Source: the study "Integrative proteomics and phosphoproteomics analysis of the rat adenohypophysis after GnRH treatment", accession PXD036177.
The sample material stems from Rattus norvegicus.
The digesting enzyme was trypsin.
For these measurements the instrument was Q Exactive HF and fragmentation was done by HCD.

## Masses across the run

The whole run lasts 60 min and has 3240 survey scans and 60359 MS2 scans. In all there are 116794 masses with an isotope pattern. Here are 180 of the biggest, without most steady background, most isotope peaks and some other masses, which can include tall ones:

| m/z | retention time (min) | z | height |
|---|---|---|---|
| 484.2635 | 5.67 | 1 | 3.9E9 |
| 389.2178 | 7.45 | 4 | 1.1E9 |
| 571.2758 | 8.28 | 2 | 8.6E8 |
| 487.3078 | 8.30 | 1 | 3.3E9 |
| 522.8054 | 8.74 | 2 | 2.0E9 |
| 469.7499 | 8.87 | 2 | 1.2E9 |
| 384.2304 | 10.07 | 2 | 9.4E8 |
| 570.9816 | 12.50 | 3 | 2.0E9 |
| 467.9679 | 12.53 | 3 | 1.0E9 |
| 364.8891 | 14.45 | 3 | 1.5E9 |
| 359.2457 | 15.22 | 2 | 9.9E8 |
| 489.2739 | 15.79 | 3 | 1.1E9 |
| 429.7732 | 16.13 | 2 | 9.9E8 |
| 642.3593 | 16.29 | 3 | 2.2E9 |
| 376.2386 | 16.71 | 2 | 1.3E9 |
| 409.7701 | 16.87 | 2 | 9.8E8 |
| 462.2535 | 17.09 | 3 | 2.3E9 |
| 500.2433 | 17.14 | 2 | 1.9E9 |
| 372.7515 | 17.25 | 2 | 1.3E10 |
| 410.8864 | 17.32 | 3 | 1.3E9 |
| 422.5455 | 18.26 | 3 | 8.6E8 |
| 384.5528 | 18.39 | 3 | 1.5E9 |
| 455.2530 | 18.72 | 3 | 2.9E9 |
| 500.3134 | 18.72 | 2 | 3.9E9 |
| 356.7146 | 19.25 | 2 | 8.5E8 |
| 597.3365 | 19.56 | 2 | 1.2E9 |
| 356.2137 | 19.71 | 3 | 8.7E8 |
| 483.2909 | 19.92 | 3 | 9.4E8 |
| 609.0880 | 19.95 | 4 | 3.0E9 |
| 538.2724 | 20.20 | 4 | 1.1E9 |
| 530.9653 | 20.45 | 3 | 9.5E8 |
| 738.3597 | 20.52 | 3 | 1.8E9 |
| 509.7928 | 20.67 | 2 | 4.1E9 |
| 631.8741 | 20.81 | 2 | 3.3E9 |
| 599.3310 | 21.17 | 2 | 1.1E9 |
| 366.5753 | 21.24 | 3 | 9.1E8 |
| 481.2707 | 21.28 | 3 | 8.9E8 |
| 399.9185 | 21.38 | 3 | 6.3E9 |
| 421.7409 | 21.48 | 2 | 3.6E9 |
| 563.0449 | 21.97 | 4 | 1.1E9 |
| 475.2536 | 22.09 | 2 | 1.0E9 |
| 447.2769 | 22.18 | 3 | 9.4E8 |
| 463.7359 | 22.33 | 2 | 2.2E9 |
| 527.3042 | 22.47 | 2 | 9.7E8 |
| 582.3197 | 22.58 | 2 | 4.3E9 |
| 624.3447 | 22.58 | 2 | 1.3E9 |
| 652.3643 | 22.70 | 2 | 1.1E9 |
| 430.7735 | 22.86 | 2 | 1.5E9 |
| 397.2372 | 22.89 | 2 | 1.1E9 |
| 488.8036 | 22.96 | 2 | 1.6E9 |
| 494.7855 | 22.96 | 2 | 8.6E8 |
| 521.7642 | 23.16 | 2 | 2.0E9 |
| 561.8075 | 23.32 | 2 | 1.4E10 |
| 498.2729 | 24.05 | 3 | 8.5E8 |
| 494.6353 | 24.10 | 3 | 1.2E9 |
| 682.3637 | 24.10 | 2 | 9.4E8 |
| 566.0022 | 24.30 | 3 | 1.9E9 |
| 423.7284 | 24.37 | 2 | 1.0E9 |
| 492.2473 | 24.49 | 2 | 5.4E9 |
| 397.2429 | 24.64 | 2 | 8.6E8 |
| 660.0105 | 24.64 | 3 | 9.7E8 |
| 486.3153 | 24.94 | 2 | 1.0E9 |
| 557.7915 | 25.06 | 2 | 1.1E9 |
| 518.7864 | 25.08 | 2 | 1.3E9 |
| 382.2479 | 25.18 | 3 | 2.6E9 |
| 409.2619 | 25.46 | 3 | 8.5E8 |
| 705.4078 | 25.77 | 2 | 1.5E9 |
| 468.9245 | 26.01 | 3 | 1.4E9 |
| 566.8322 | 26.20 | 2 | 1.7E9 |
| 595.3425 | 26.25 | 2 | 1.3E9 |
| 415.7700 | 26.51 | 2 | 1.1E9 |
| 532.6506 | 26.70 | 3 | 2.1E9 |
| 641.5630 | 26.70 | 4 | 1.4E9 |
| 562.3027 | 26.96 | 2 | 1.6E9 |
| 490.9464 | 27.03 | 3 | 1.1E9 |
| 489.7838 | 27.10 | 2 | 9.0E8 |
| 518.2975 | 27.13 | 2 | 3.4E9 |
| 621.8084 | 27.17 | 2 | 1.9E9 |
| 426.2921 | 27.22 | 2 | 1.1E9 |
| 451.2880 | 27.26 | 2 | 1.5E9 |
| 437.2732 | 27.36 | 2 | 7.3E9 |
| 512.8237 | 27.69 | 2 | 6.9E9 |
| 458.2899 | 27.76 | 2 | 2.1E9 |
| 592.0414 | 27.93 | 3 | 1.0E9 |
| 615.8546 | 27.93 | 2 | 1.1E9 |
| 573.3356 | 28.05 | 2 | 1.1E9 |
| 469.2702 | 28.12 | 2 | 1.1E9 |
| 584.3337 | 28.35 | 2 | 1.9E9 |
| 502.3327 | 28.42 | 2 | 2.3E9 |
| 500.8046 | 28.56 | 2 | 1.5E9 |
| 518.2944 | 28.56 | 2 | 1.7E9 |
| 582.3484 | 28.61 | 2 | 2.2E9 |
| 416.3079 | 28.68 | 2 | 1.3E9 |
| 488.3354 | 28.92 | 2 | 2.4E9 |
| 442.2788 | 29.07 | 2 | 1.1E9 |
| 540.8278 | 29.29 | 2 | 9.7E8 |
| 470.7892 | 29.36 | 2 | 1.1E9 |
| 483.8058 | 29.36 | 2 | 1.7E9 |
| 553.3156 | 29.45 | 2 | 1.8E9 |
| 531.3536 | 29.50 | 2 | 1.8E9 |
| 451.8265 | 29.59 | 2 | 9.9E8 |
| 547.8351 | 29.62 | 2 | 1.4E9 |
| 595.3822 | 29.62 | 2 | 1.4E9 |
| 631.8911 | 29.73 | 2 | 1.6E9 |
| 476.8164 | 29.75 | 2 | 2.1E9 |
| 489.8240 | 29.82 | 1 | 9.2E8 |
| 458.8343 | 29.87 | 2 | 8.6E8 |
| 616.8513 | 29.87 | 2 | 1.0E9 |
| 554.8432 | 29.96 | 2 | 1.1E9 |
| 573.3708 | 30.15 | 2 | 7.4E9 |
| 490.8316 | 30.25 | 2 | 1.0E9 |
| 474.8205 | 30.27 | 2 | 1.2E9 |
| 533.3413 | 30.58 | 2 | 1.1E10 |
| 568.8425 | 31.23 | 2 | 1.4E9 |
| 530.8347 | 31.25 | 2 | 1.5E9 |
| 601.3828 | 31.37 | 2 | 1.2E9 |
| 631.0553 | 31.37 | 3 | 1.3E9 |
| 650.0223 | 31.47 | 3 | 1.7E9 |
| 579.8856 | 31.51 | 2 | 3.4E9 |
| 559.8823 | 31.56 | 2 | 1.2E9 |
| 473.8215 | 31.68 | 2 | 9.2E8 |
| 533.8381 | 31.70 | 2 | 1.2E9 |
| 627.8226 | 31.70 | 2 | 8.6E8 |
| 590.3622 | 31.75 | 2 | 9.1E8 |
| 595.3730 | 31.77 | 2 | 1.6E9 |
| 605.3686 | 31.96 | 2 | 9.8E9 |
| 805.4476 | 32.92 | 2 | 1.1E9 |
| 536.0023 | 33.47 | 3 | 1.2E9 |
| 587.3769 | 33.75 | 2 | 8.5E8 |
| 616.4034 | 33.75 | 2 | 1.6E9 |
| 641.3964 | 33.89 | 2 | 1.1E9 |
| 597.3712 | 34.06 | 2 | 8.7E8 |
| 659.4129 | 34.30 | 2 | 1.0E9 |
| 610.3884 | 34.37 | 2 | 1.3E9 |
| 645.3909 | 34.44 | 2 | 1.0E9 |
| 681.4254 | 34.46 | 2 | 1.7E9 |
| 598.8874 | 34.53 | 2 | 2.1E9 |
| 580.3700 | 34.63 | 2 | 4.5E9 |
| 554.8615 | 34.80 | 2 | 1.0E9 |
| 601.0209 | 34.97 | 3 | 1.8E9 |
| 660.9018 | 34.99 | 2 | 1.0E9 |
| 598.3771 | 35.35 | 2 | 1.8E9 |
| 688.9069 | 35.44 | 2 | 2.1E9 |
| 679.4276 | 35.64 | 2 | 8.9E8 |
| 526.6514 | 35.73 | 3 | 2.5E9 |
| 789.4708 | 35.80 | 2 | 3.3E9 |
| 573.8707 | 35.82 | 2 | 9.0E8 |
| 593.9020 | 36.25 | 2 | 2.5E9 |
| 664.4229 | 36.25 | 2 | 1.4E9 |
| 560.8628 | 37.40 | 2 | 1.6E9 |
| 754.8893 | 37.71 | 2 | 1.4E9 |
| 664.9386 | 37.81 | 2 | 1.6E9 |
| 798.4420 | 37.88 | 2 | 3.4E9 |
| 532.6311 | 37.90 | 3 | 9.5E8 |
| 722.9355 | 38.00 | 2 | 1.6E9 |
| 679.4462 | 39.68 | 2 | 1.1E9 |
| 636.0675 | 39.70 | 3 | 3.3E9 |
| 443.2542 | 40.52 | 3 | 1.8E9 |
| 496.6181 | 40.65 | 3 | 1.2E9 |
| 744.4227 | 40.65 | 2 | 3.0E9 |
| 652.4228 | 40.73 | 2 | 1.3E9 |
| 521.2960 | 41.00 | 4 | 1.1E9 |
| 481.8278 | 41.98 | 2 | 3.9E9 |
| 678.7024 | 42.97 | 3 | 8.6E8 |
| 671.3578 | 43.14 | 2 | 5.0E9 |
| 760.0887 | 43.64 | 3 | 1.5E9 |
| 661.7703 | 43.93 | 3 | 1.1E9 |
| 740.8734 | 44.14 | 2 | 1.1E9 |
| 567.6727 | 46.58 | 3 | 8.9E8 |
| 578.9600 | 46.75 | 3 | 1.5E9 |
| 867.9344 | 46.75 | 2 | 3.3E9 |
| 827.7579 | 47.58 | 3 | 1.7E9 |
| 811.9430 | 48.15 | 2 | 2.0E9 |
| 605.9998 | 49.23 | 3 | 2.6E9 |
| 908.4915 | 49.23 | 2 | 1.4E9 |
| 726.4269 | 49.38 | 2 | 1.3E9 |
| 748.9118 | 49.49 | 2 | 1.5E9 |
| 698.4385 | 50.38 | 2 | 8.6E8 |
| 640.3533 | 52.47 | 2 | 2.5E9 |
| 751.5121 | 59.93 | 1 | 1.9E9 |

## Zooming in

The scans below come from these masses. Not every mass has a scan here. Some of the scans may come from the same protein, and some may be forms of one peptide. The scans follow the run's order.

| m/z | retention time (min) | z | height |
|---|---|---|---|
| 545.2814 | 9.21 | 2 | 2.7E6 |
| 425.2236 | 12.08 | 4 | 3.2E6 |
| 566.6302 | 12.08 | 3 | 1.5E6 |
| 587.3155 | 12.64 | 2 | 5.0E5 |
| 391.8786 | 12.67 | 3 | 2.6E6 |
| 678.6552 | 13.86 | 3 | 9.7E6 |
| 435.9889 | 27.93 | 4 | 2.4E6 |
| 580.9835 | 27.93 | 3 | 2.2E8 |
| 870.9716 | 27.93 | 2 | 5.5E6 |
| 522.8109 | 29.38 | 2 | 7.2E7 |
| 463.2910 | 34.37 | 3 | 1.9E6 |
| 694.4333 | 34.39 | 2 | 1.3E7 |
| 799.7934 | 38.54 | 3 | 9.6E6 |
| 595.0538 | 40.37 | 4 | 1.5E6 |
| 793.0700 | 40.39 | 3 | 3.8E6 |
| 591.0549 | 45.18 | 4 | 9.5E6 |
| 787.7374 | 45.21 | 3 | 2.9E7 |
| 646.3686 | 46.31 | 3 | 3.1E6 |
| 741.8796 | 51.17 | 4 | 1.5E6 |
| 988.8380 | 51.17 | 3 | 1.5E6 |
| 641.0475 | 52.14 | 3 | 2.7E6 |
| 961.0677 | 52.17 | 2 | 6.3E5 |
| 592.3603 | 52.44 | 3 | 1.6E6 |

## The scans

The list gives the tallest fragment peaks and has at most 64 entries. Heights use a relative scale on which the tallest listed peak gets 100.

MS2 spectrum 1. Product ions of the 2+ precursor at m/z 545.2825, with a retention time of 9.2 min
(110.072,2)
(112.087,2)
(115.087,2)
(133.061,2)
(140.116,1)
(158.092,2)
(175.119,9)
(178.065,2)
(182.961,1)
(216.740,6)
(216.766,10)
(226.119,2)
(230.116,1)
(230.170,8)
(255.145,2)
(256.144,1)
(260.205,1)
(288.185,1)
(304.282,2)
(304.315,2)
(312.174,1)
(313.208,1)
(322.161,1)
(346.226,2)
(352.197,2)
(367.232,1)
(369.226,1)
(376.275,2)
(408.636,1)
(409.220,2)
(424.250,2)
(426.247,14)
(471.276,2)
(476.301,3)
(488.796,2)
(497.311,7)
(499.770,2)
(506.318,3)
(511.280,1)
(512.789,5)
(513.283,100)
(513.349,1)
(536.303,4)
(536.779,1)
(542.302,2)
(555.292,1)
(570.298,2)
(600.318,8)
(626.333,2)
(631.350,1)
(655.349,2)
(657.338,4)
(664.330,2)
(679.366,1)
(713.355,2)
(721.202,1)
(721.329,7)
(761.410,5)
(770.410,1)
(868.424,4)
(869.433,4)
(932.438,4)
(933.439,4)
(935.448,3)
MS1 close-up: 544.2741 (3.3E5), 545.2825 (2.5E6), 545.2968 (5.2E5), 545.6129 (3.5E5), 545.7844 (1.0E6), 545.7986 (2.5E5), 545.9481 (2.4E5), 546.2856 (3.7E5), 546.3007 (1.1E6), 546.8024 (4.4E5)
Candidates:
- (+229.16)-M(+15.99)SAEGPPR	almost certain
Source protein: Ataxin 2 (Atxn2, A0A8I5ZRB2)
Peak assignments: prec-CH4SO^2 at 513.283, y4 at 426.247, y1 at 175.119, b4-CH4SO at 600.318, cleaved tag at 230.170, b5 at 721.329, b5-CH4SO at 657.338, b4 at 664.330, y2-NH3 at 255.145, y1-NH3 at 158.092, y3-NH3 at 352.197, Imm-R-NH3 at 112.087, y7 at 713.355, y6 at 626.333, y4-NH3 at 409.220, b3-CH4SO at 471.276, y3 at 369.226, y5 at 555.292

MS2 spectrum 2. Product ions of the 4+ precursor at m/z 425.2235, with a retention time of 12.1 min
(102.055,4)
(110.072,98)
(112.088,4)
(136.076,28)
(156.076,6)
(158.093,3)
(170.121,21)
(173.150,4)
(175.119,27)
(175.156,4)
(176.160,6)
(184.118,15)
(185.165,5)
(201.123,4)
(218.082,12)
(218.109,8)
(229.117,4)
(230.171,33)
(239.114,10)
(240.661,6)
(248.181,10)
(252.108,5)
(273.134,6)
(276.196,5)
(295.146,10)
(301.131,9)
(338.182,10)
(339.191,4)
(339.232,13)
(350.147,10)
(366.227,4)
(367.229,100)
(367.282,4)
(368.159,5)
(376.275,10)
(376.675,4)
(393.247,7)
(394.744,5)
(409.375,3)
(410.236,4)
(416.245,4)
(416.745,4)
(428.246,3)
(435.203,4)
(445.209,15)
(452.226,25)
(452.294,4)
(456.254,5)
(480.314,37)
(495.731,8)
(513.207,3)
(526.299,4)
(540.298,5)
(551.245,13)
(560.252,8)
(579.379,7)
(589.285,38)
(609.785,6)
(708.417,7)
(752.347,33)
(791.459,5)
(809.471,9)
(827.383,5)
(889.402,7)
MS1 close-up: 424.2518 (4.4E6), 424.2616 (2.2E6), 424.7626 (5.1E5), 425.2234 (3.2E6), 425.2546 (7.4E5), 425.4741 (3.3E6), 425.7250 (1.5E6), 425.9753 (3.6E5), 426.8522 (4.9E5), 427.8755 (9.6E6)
Candidates:
- (+229.16)-HLVETHYHNYR	almost certain
Source protein: Ribonuclease P protein subunit p40 (Rpp40, Q5BK64)
Peak assignments: b1 at 367.229, Imm-H at 110.072, y4 at 589.285, b2 at 480.314, y5 at 752.347, cleaved tag at 230.171, Imm-Y at 136.076, y1 at 175.119, y3 at 452.226, y6^2 at 445.209, b1^2 at 184.118, a1 at 339.232, y8-H2O^2 at 551.245, y4^2 at 295.146, int. ETH-H2O at 350.147, int. TH at 239.114, y2 at 338.182, b5 at 809.471, int. HY at 301.131, y8^2 at 560.252, y7^2 at 495.731, y6 at 889.402, b4 at 708.417, b3 at 579.379, int. HY-CO at 273.134, y9^2 at 609.785, b2^2 at 240.661, int. ETH at 368.159, b5-H2O at 791.459, int. HN at 252.108, y5^2 at 376.675, int. VE-CO at 201.123, Imm-R-NH3 at 112.088, int. VE at 229.117, Imm-E at 102.055, y3-NH3 at 435.203, y1-NH3 at 158.093

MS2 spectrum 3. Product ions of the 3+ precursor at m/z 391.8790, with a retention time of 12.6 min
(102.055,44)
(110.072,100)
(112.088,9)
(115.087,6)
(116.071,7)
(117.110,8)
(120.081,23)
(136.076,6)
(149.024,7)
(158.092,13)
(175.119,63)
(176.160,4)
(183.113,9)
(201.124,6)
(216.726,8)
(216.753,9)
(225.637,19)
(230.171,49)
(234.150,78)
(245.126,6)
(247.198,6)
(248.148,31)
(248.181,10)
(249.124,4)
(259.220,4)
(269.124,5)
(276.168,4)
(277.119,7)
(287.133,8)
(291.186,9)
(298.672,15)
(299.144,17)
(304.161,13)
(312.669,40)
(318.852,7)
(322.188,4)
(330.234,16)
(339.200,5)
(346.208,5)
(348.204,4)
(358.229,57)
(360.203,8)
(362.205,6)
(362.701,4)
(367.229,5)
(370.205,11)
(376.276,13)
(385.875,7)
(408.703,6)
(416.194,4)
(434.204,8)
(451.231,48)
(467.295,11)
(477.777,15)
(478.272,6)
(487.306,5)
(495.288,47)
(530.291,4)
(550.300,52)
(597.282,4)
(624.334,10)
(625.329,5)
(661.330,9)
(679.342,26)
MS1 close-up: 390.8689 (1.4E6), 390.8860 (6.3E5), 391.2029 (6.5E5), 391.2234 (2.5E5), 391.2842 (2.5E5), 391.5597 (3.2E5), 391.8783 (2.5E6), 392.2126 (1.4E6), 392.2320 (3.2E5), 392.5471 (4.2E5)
Candidates:
- (+229.16)-QHEVFER	almost certain
Source protein: Spectrin alpha chain, erythrocytic 1 (Spta1, D4A678)
Peak assignments: Imm-H at 110.072, y1 at 175.119, b1 at 358.229, y4 at 550.300, cleaved tag at 230.171, y3 at 451.231, b2 at 495.288, Imm-E at 102.055, b3^2 at 312.669, b2^2 at 248.148, y5 at 679.342, Imm-F at 120.081, a1 at 330.234, y1-NH3 at 158.092, y2 at 304.161, a2 at 467.295, b3 at 624.334, y5-H2O at 661.330, Imm-R-NH3 at 112.088, y3-NH3 at 434.204, y2-NH3 at 287.133, int. FE at 277.119, prec-H2O^3 at 385.875, b4^2 at 362.205, y6^2 at 408.703, int. FE-CO at 249.124

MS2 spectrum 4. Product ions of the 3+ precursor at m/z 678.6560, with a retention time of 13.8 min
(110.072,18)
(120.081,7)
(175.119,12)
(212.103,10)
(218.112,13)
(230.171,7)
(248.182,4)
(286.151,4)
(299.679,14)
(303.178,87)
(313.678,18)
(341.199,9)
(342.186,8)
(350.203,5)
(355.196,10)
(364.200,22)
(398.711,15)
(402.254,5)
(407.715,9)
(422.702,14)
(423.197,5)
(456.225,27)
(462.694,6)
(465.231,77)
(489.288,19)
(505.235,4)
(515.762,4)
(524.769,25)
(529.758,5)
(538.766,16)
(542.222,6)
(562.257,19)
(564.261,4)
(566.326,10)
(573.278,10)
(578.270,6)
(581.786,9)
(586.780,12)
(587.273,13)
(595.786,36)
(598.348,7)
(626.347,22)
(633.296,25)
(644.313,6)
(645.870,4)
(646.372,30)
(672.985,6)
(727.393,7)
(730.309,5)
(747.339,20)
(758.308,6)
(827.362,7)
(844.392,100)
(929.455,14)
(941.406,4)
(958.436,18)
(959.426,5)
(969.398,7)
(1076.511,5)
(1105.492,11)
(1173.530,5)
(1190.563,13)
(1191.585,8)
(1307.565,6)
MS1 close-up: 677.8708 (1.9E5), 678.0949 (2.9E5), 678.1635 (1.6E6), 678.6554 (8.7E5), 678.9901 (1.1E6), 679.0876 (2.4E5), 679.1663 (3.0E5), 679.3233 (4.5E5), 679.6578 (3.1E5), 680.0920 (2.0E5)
Candidates:
- (+229.16)-ATSHTSDFNPNAGSDQR	almost certain
Source protein: Ataxin 2 (Atxn2, A0A8I5ZRB2)
Peak assignments: y8 at 844.392, y2 at 303.178, b7^2 at 465.231, b9^2 at 595.786, b7-H2O^2 at 456.225, y6 at 633.296, b4 at 626.347, b5^2 at 364.200, y7 at 747.339, y5 at 562.257, b3 at 489.288, Imm-H at 110.072, y9 at 958.436, b4^2 at 313.678, b8^2 at 538.766, b6-H2O^2 at 398.711, y8^2 at 422.702, b7 at 929.455, b9-NH3^2 at 587.273, b9 at 1190.563, y1 at 175.119, b9-H2O^2 at 586.780, int. NP at 212.103, b5-H2O^2 at 355.196, b6^2 at 407.715, Imm-F at 120.081, b5 at 727.393, y8-NH3 at 827.362, cleaved tag at 230.171, a4 at 598.348, prec-NH3^3 at 672.985, y12 at 1307.565, int. PNAGSD at 542.222, b10^2 at 644.313, b8-H2O^2 at 529.758, y7-NH3 at 730.309, b2 at 402.254, b9-NH3 at 1173.530, y9-NH3 at 941.406, y2-NH3 at 286.151, y4 at 505.235

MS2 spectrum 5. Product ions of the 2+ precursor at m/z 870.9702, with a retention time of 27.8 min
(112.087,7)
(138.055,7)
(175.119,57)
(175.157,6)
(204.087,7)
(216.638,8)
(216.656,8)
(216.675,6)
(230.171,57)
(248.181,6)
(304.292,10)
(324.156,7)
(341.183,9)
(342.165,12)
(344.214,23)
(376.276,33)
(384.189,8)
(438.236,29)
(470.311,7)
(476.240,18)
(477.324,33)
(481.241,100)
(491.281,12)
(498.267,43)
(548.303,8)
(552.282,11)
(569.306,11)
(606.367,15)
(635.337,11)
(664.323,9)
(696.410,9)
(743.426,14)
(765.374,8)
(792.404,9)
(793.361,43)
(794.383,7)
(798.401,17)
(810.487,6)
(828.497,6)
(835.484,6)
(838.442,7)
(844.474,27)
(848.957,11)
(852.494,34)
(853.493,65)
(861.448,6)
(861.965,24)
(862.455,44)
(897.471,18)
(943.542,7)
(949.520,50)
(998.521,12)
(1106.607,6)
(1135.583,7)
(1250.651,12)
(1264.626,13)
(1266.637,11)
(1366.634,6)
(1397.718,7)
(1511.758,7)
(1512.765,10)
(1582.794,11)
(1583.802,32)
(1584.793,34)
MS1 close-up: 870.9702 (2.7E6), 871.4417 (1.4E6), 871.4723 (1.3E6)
Candidates:
- (+229.16)-NFGSYVTHETK(+229.16)	almost certain
Source protein: Dynein light chain 1, cytoplasmic (Dynll1, P63170) (or a close relative)
Peak assignments: cleaved tag at 230.171, prec-NH3^2 at 862.455, y1 at 376.276, y2 at 477.324, y5 at 844.474, prec-H2O^2 at 861.965, b1 at 344.214, b6 at 897.471, b5 at 798.401, y3 at 606.367, y4 at 743.426, b9 at 1264.626, b2 at 491.281, b7 at 998.521, y9 at 1250.651, b4 at 635.337, b3 at 548.303, y10 at 1397.718, y6 at 943.542, b8 at 1135.583, y7 at 1106.607

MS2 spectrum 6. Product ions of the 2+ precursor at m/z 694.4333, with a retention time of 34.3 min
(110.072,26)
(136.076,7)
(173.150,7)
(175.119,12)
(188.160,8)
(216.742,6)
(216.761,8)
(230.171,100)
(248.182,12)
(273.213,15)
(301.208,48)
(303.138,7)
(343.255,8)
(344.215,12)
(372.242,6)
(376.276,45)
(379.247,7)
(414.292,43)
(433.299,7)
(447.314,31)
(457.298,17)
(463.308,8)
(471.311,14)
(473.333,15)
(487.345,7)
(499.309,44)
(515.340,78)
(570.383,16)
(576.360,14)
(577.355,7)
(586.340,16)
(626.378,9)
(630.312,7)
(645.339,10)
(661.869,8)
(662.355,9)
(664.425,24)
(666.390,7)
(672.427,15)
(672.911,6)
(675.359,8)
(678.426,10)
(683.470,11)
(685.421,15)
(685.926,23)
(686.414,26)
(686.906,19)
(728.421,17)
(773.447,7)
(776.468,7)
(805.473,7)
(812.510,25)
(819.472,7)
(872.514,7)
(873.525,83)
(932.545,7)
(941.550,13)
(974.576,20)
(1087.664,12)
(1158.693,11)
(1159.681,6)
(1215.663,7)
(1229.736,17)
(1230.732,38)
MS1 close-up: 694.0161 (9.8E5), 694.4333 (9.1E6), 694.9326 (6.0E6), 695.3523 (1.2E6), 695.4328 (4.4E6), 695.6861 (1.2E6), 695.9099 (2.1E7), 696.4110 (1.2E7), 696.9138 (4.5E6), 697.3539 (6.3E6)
Candidates:
- (+229.16)-ALTPSIEAK(+229.16)	almost certain
Source protein: Ataxin 2 (Atxn2, A0A8I5ZRB2)
Peak assignments: cleaved tag at 230.171, y6 at 873.525, b3 at 515.340, b1 at 301.208, y1 at 376.276, b2 at 414.292, y2 at 447.314, b6 at 812.510, prec-NH3^2 at 685.926, y7 at 974.576, a1 at 273.213, prec-H2O^2 at 685.421, y3 at 576.360, b7 at 941.550, y8 at 1087.664, y5 at 776.468, a3 at 487.345

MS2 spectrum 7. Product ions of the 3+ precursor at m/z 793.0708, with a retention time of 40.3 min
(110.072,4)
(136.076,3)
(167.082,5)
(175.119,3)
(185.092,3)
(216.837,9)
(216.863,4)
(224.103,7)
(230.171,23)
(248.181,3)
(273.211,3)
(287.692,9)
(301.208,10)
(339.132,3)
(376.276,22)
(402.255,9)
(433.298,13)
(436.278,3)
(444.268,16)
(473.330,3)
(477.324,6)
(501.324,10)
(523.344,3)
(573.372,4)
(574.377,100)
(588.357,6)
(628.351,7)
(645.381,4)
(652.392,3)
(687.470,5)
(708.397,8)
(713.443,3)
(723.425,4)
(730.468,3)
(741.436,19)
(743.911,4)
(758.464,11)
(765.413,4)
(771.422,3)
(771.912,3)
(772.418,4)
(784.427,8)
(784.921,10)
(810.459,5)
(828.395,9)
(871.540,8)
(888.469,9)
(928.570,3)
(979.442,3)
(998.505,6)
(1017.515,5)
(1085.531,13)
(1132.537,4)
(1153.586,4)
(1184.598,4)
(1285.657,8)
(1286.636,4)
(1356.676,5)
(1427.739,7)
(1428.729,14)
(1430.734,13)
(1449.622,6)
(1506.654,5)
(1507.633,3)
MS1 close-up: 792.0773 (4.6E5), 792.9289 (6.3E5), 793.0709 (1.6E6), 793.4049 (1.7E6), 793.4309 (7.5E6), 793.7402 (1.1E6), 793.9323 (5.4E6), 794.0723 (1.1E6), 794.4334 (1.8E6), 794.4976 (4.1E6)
Candidates:
- (+229.16)-VDPSLM(+15.99)EDSDDGPSLPTK(+229.16)	almost certain
Source protein: Protein RER1 (Rer1, Q498C8)
Peak assignments: y3 at 574.377, cleaved tag at 230.171, y1 at 376.276, b5 at 741.436, b2 at 444.268, y3^2 at 287.692, b6 at 888.469, y6 at 871.540, b4 at 628.351, b11 at 1449.622, y2 at 477.324, b7 at 1017.515, int. PS-H2O at 167.082, b12 at 1506.654, y4 at 687.470, b8 at 1132.537, b5-H2O at 723.425, y6^2 at 436.278, y7 at 928.570, a5 at 713.443, int. PS at 185.092

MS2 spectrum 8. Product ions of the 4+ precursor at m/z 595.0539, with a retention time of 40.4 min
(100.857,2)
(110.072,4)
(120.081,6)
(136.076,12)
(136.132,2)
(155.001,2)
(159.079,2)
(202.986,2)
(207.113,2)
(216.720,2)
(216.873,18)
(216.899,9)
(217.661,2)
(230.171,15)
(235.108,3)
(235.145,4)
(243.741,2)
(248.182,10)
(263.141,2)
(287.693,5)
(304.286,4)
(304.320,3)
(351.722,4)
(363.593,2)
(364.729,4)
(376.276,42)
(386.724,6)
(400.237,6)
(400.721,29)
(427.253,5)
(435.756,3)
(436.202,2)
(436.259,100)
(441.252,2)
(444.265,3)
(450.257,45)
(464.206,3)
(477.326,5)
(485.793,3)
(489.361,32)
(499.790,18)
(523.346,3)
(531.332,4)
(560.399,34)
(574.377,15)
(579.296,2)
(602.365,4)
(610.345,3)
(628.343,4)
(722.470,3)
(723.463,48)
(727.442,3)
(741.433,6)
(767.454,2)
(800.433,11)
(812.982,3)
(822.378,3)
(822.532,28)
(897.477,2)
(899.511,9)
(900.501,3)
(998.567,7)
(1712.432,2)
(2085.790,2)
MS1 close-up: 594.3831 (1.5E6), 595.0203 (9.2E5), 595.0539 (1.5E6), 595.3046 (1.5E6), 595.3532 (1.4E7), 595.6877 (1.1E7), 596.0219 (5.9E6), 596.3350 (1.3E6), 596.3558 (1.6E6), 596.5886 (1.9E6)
Same neutral mass as scan 7, in a different charge state and at about the same time. Shared peaks include scan 7's b2, b4, b5, y1, y2, y3 and y3^2.
Candidates:
- (+229.16)-VDPSLM(+15.99)EDSDDGPSLPTK(+229.16)	highly likely
Source protein: Protein RER1 (Rer1, Q498C8)
Peak assignments: y1 at 376.276, cleaved tag at 230.171, y3 at 574.377, b5 at 741.433, y3^2 at 287.693, y2 at 477.326, b4 at 628.343, b2 at 444.265, b4-H2O at 610.345

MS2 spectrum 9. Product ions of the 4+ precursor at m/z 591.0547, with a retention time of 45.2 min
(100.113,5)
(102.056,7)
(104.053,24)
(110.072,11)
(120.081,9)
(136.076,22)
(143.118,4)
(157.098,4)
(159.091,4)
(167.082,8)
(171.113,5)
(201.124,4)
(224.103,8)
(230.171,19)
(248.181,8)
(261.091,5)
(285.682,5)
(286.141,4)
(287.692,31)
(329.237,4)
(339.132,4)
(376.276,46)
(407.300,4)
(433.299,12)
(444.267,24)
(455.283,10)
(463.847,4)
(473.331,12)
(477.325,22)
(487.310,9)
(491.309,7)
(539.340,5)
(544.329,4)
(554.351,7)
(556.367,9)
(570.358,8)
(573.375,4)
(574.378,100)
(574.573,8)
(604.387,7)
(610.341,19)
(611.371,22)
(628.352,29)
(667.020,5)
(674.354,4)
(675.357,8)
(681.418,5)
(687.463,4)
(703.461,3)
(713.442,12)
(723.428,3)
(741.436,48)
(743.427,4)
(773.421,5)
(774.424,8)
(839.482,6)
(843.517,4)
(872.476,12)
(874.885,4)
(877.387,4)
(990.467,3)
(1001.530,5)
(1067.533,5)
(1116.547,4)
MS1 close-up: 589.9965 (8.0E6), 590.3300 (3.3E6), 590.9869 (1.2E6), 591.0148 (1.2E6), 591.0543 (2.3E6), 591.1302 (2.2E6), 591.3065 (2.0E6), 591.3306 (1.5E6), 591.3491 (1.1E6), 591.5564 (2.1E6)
Compared with scan 8, the neutral mass is about 16.00 Da lighter. Recurring here: scan 8's b2, b4, b5, y1, y2, y3 and y3^2.
Candidates:
- (+229.16)-VDPSLMEDSDDGPSLPTK(+229.16)	almost certain
Source protein: Protein RER1 (Rer1, Q498C8)
Peak assignments: y3 at 574.378, b5 at 741.436, y1 at 376.276, y3^2 at 287.692, b4 at 628.352, Imm-M at 104.053, b2 at 444.267, y2 at 477.325, b4-H2O at 610.341, cleaved tag at 230.171, b6 at 872.476, a5 at 713.442, y3-H2O at 556.367, Imm-E at 102.056, int. ME at 261.091, y4 at 687.463, int. SL at 201.124, b8 at 1116.547, b1 at 329.237, b5-H2O at 723.428

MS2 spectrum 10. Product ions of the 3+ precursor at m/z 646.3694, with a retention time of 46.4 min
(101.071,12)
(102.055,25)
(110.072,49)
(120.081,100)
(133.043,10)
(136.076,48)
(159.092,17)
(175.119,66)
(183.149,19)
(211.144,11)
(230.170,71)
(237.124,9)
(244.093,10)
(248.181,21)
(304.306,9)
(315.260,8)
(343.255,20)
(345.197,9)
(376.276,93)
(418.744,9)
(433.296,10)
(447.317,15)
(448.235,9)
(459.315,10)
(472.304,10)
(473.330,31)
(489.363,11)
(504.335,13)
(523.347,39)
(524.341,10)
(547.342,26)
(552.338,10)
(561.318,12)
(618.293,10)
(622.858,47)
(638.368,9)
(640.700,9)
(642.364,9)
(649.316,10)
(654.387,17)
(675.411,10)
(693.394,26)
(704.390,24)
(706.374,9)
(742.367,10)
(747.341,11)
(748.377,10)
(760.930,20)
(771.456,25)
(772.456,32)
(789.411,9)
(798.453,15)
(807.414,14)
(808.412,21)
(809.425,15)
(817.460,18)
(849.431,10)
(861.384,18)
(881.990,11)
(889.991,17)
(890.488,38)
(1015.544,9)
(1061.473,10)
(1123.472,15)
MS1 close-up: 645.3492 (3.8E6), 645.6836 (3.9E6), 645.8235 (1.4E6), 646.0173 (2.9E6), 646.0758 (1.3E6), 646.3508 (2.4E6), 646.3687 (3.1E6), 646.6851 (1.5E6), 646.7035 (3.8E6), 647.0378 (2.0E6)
Candidates:
- (+229.16)-LK(+229.16)ENWDYLLER	almost certain
Source protein: Spectrin alpha chain, erythrocytic 1 (Spta1, D4A678)
Peak assignments: cleaved tag at 230.170, y1 at 175.119, Imm-Y at 136.076, b6^2 at 622.858, y5 at 693.394, Imm-E at 102.055, b7^2 at 704.390, y6 at 808.412, b1 at 343.255, b8^2 at 760.930, Imm-W at 159.092, b10^2 at 881.990, b4^2 at 472.304, prec-NH3^3 at 640.700, y10-NH3^2 at 789.411, a1 at 315.260

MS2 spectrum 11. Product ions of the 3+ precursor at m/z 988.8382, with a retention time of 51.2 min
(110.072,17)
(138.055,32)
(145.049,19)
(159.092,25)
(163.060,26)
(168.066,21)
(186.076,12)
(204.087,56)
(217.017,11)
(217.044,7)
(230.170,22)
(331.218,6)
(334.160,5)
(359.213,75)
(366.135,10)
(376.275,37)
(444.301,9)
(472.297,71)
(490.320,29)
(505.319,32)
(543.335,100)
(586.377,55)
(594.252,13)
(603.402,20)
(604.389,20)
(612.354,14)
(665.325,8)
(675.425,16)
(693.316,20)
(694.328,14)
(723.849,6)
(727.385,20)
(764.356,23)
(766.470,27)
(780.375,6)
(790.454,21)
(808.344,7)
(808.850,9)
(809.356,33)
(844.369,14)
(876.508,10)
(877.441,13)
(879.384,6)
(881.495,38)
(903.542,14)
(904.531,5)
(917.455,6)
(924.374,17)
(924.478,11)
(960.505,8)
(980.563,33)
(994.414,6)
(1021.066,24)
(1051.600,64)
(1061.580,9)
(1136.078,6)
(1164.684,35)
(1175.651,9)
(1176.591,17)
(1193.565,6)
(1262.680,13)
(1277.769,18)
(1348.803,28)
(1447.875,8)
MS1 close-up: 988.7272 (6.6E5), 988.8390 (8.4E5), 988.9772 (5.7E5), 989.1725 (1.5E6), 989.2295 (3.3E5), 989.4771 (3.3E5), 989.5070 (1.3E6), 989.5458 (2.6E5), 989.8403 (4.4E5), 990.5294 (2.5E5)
Candidates:
- (+229.16)-ELAC(+47.98)DDPETEHVALIAVDYLNK(+229.16)	highly likely
Source protein: Alpha-2-HS-glycoprotein (Ahsg, P24090)
Peak assignments: b3 at 543.335, b1 at 359.213, b2 at 472.297, y7 at 1051.600, y3-NH3 at 586.377, y5 at 881.495, y1 at 376.275, y8 at 1164.684, b5 at 809.356, y6 at 980.563, y2 at 490.320, y10 at 1348.803, y4 at 766.470, y16^2 at 1021.066, cleaved tag at 230.170, int. PETEHV at 693.316, y3 at 603.402, y9 at 1277.769, Imm-H at 110.072, b13^2 at 844.369, b4 at 694.328, int. PETEH at 594.252, b12^2 at 808.850, a2 at 444.301, y11 at 1447.875, a1 at 331.218

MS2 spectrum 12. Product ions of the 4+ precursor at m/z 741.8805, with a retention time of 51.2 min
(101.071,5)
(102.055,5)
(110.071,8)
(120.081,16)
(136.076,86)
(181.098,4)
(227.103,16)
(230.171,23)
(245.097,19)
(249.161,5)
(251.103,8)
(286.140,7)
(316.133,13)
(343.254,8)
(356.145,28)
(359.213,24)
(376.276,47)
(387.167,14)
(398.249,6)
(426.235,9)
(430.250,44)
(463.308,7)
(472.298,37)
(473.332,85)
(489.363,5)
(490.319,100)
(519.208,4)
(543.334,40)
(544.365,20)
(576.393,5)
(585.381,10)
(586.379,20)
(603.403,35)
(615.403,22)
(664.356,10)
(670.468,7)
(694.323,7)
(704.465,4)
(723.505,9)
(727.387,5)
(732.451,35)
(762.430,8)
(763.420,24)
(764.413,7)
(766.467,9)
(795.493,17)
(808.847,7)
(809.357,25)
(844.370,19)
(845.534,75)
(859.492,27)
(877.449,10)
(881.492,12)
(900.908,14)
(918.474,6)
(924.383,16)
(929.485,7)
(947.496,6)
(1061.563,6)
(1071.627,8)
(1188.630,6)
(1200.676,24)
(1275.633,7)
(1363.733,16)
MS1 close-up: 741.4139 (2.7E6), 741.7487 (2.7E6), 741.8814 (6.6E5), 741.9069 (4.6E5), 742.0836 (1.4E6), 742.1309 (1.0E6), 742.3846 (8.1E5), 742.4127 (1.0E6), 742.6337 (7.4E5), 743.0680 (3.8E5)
The same neutral mass as scan 11, in a different charge state and at about the same time. Shared peaks include that scan's b5, b12^2, b13^2, y1, y2, y3, y4 and y5.
Candidates:
- (+229.16)-ELAC(+47.98)DDPETEHVALIAVDYLNK(+229.16)	highly likely
Source protein: Alpha-2-HS-glycoprotein (Ahsg, P24090)
Peak assignments: y2 at 490.319, Imm-Y at 136.076, y1 at 376.276, b3 at 543.334, b2 at 472.298, y3 at 603.403, b5 at 809.357, b1 at 359.213, cleaved tag at 230.171, y3-NH3 at 586.379, b13^2 at 844.370, int. PE at 227.103, b6 at 924.383, b14^2 at 900.908, y5 at 881.492, y4 at 766.467, Imm-H at 110.071, b4 at 694.323, b12^2 at 808.847, int. AVD at 286.140, Imm-E at 102.055

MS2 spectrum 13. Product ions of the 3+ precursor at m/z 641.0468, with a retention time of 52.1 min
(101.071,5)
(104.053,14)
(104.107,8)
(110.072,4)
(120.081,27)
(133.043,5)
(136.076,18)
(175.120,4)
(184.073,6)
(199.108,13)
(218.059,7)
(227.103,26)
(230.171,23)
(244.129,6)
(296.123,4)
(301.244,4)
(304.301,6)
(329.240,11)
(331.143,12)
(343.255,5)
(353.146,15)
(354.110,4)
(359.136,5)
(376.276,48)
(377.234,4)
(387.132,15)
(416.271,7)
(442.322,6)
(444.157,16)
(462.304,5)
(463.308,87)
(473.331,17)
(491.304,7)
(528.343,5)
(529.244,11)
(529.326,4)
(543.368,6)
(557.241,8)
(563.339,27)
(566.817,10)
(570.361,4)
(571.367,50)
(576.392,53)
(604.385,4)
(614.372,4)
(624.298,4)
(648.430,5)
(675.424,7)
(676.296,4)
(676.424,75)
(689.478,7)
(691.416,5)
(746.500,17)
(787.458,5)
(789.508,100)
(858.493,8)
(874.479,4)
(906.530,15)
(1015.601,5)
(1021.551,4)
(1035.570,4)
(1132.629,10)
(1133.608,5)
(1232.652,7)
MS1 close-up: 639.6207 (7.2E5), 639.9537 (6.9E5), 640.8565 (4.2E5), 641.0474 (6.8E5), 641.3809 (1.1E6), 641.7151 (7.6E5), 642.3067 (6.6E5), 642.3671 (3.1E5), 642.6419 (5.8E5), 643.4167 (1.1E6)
Candidates:
- (+229.16)-VSFLIPEC(+57.02)GLLSK(+229.16)	almost certain
Source protein: Ribonuclease P protein subunit p40 (Rpp40, Q5BK64)
Peak assignments: b5 at 789.508, y2 at 463.308, b4 at 676.424, y3 at 576.392, y1 at 376.276, b3 at 563.339, Imm-F at 120.081, int. PE at 227.103, cleaved tag at 230.171, y5 at 746.500, int. PEC(+57.02)G at 444.157, y6 at 906.530, int. PEC(+57.02) at 387.132, int. PE-CO at 199.108, int. C(+57.02)GL at 331.143, b1 at 329.240, y8^2 at 566.817, y8 at 1132.629, int. PEC(+57.02)GL at 557.241, b2 at 416.271, y4 at 689.478, int. C(+57.02)G at 218.059, b9 at 1232.652, Imm-C(cam) at 133.043, a4 at 648.430, b7 at 1015.601, a1 at 301.244, y7 at 1035.570

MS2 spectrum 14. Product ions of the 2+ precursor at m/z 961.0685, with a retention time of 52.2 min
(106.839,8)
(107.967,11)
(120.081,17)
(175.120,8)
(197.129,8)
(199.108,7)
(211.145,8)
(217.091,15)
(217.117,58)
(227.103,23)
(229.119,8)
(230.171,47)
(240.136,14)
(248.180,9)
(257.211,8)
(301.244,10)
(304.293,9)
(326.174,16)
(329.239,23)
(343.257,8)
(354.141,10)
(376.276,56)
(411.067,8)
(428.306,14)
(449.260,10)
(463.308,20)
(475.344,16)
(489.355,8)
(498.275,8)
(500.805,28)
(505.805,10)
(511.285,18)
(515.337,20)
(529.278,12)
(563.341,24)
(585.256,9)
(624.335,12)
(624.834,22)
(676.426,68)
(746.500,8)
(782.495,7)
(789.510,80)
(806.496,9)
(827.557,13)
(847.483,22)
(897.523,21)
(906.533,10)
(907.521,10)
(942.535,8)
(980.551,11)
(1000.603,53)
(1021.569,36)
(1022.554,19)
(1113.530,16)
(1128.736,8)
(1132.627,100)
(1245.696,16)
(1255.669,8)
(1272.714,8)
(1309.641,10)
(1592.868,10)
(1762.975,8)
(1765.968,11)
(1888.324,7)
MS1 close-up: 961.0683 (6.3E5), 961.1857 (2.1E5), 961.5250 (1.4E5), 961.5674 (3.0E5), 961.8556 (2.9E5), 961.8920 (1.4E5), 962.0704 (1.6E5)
The same neutral mass as scan 13, at another charge and at about the same time. The peaks in common include scan 13's b3, b4, b5, y1, y2, y5, y6 and y8.
Candidates:
- (+229.16)-VSFLIPEC(+57.02)GLLSK(+229.16)	almost certain
Source protein: Ribonuclease P protein subunit p40 (Rpp40, Q5BK64)
Peak assignments: y8 at 1132.627, b5 at 789.510, b4 at 676.426, y1 at 376.276, cleaved tag at 230.171, b3 at 563.341, b1 at 329.239, y2 at 463.308, Imm-F at 120.081, a1 at 301.244, y6 at 906.533, y5 at 746.500

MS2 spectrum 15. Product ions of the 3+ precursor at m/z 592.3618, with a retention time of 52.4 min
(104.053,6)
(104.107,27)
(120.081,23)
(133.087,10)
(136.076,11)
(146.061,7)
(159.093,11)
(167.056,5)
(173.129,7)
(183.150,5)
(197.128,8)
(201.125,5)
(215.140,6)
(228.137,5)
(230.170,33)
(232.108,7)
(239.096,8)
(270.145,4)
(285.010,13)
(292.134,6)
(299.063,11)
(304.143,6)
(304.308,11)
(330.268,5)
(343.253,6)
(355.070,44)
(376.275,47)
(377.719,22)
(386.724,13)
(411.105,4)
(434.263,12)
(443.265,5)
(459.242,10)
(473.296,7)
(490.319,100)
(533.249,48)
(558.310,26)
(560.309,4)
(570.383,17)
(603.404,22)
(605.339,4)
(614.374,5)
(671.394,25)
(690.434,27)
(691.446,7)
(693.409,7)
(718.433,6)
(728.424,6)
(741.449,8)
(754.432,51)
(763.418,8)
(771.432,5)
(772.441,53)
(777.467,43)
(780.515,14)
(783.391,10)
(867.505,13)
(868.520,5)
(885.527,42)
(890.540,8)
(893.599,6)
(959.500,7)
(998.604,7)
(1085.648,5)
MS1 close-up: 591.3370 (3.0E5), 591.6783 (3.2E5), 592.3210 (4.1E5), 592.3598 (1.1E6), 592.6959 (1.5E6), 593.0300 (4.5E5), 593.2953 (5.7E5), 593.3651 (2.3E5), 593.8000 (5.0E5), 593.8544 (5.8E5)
Candidates:
- (+229.16)-NDVLTLLSSINK(+229.16)	almost certain
Source protein: Spectrin alpha chain, erythrocytic 1 (Spta1, D4A678)
Peak assignments: y2 at 490.319, b5 at 772.441, b5-H2O at 754.432, y1 at 376.275, y5 at 777.467, b6 at 885.527, cleaved tag at 230.170, y4 at 690.434, b3 at 558.310, b4 at 671.394, y3 at 603.404, b6-H2O at 867.505, b2 at 459.242, int. LT-H2O at 197.128, y2-NH3 at 473.296, int. LS-CO at 173.129, b7 at 998.604, int. LT at 215.140, int. IN at 228.137, int. LS at 201.125, b8 at 1085.648

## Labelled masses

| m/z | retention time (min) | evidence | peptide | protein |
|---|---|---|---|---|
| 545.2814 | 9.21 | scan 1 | (+229.16)-M(+15.99)SAEGPPR | Atxn2 |
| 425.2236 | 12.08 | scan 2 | (+229.16)-HLVETHYHNYR | Rpp40 |
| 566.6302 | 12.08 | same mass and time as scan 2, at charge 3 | (+229.16)-HLVETHYHNYR | Rpp40 |
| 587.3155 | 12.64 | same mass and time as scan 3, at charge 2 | (+229.16)-QHEVFER | Spta1 |
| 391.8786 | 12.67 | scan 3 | (+229.16)-QHEVFER | Spta1 |
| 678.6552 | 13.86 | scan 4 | (+229.16)-ATSHTSDFNPNAGSDQR | Atxn2 |
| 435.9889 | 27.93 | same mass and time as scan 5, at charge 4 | (+229.16)-NFGSYVTHETK(+229.16) | Dynll1 (or a close relative) |
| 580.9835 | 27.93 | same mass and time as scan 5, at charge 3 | (+229.16)-NFGSYVTHETK(+229.16) | Dynll1 (or a close relative) |
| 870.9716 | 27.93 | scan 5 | (+229.16)-NFGSYVTHETK(+229.16) | Dynll1 (or a close relative) |
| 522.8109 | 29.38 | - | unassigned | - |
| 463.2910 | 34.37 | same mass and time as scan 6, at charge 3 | (+229.16)-ALTPSIEAK(+229.16) | Atxn2 |
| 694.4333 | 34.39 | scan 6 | (+229.16)-ALTPSIEAK(+229.16) | Atxn2 |
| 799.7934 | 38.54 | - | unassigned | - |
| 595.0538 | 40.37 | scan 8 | (+229.16)-VDPSLM(+15.99)EDSDDGPSLPTK(+229.16) | Rer1 |
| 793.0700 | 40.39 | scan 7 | (+229.16)-VDPSLM(+15.99)EDSDDGPSLPTK(+229.16) | Rer1 |
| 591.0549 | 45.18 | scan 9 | (+229.16)-VDPSLMEDSDDGPSLPTK(+229.16) | Rer1 |
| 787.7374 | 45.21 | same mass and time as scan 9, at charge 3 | (+229.16)-VDPSLMEDSDDGPSLPTK(+229.16) | Rer1 |
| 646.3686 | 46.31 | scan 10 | (+229.16)-LK(+229.16)ENWDYLLER | Spta1 |
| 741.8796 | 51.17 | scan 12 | (+229.16)-ELAC(+47.98)DDPETEHVALIAVDYLNK(+229.16) | Ahsg |
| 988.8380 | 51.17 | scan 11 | (+229.16)-ELAC(+47.98)DDPETEHVALIAVDYLNK(+229.16) | Ahsg |
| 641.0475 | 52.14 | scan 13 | (+229.16)-VSFLIPEC(+57.02)GLLSK(+229.16) | Rpp40 |
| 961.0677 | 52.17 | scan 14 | (+229.16)-VSFLIPEC(+57.02)GLLSK(+229.16) | Rpp40 |
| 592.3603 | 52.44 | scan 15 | (+229.16)-NDVLTLLSSINK(+229.16) | Spta1 |

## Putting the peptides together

- Scans 1, 4 and 6: 3 peptides of Ataxin 2 (Atxn2, A0A8I5ZRB2). These scans cover residues 629-645, 716-723 and 840-848 of its 1417 residues.
- Scans 2, 13 and 14: 2 peptides of Ribonuclease P protein subunit p40 (Rpp40, Q5BK64). These scans cover residues 31-54 of its 363 residues.
- Scans 3, 10 and 15: 3 peptides of Spectrin alpha chain, erythrocytic 1 (Spta1, D4A678). These scans cover residues 999-1010, 1222-1228 and 1583-1593 of its 2415 residues.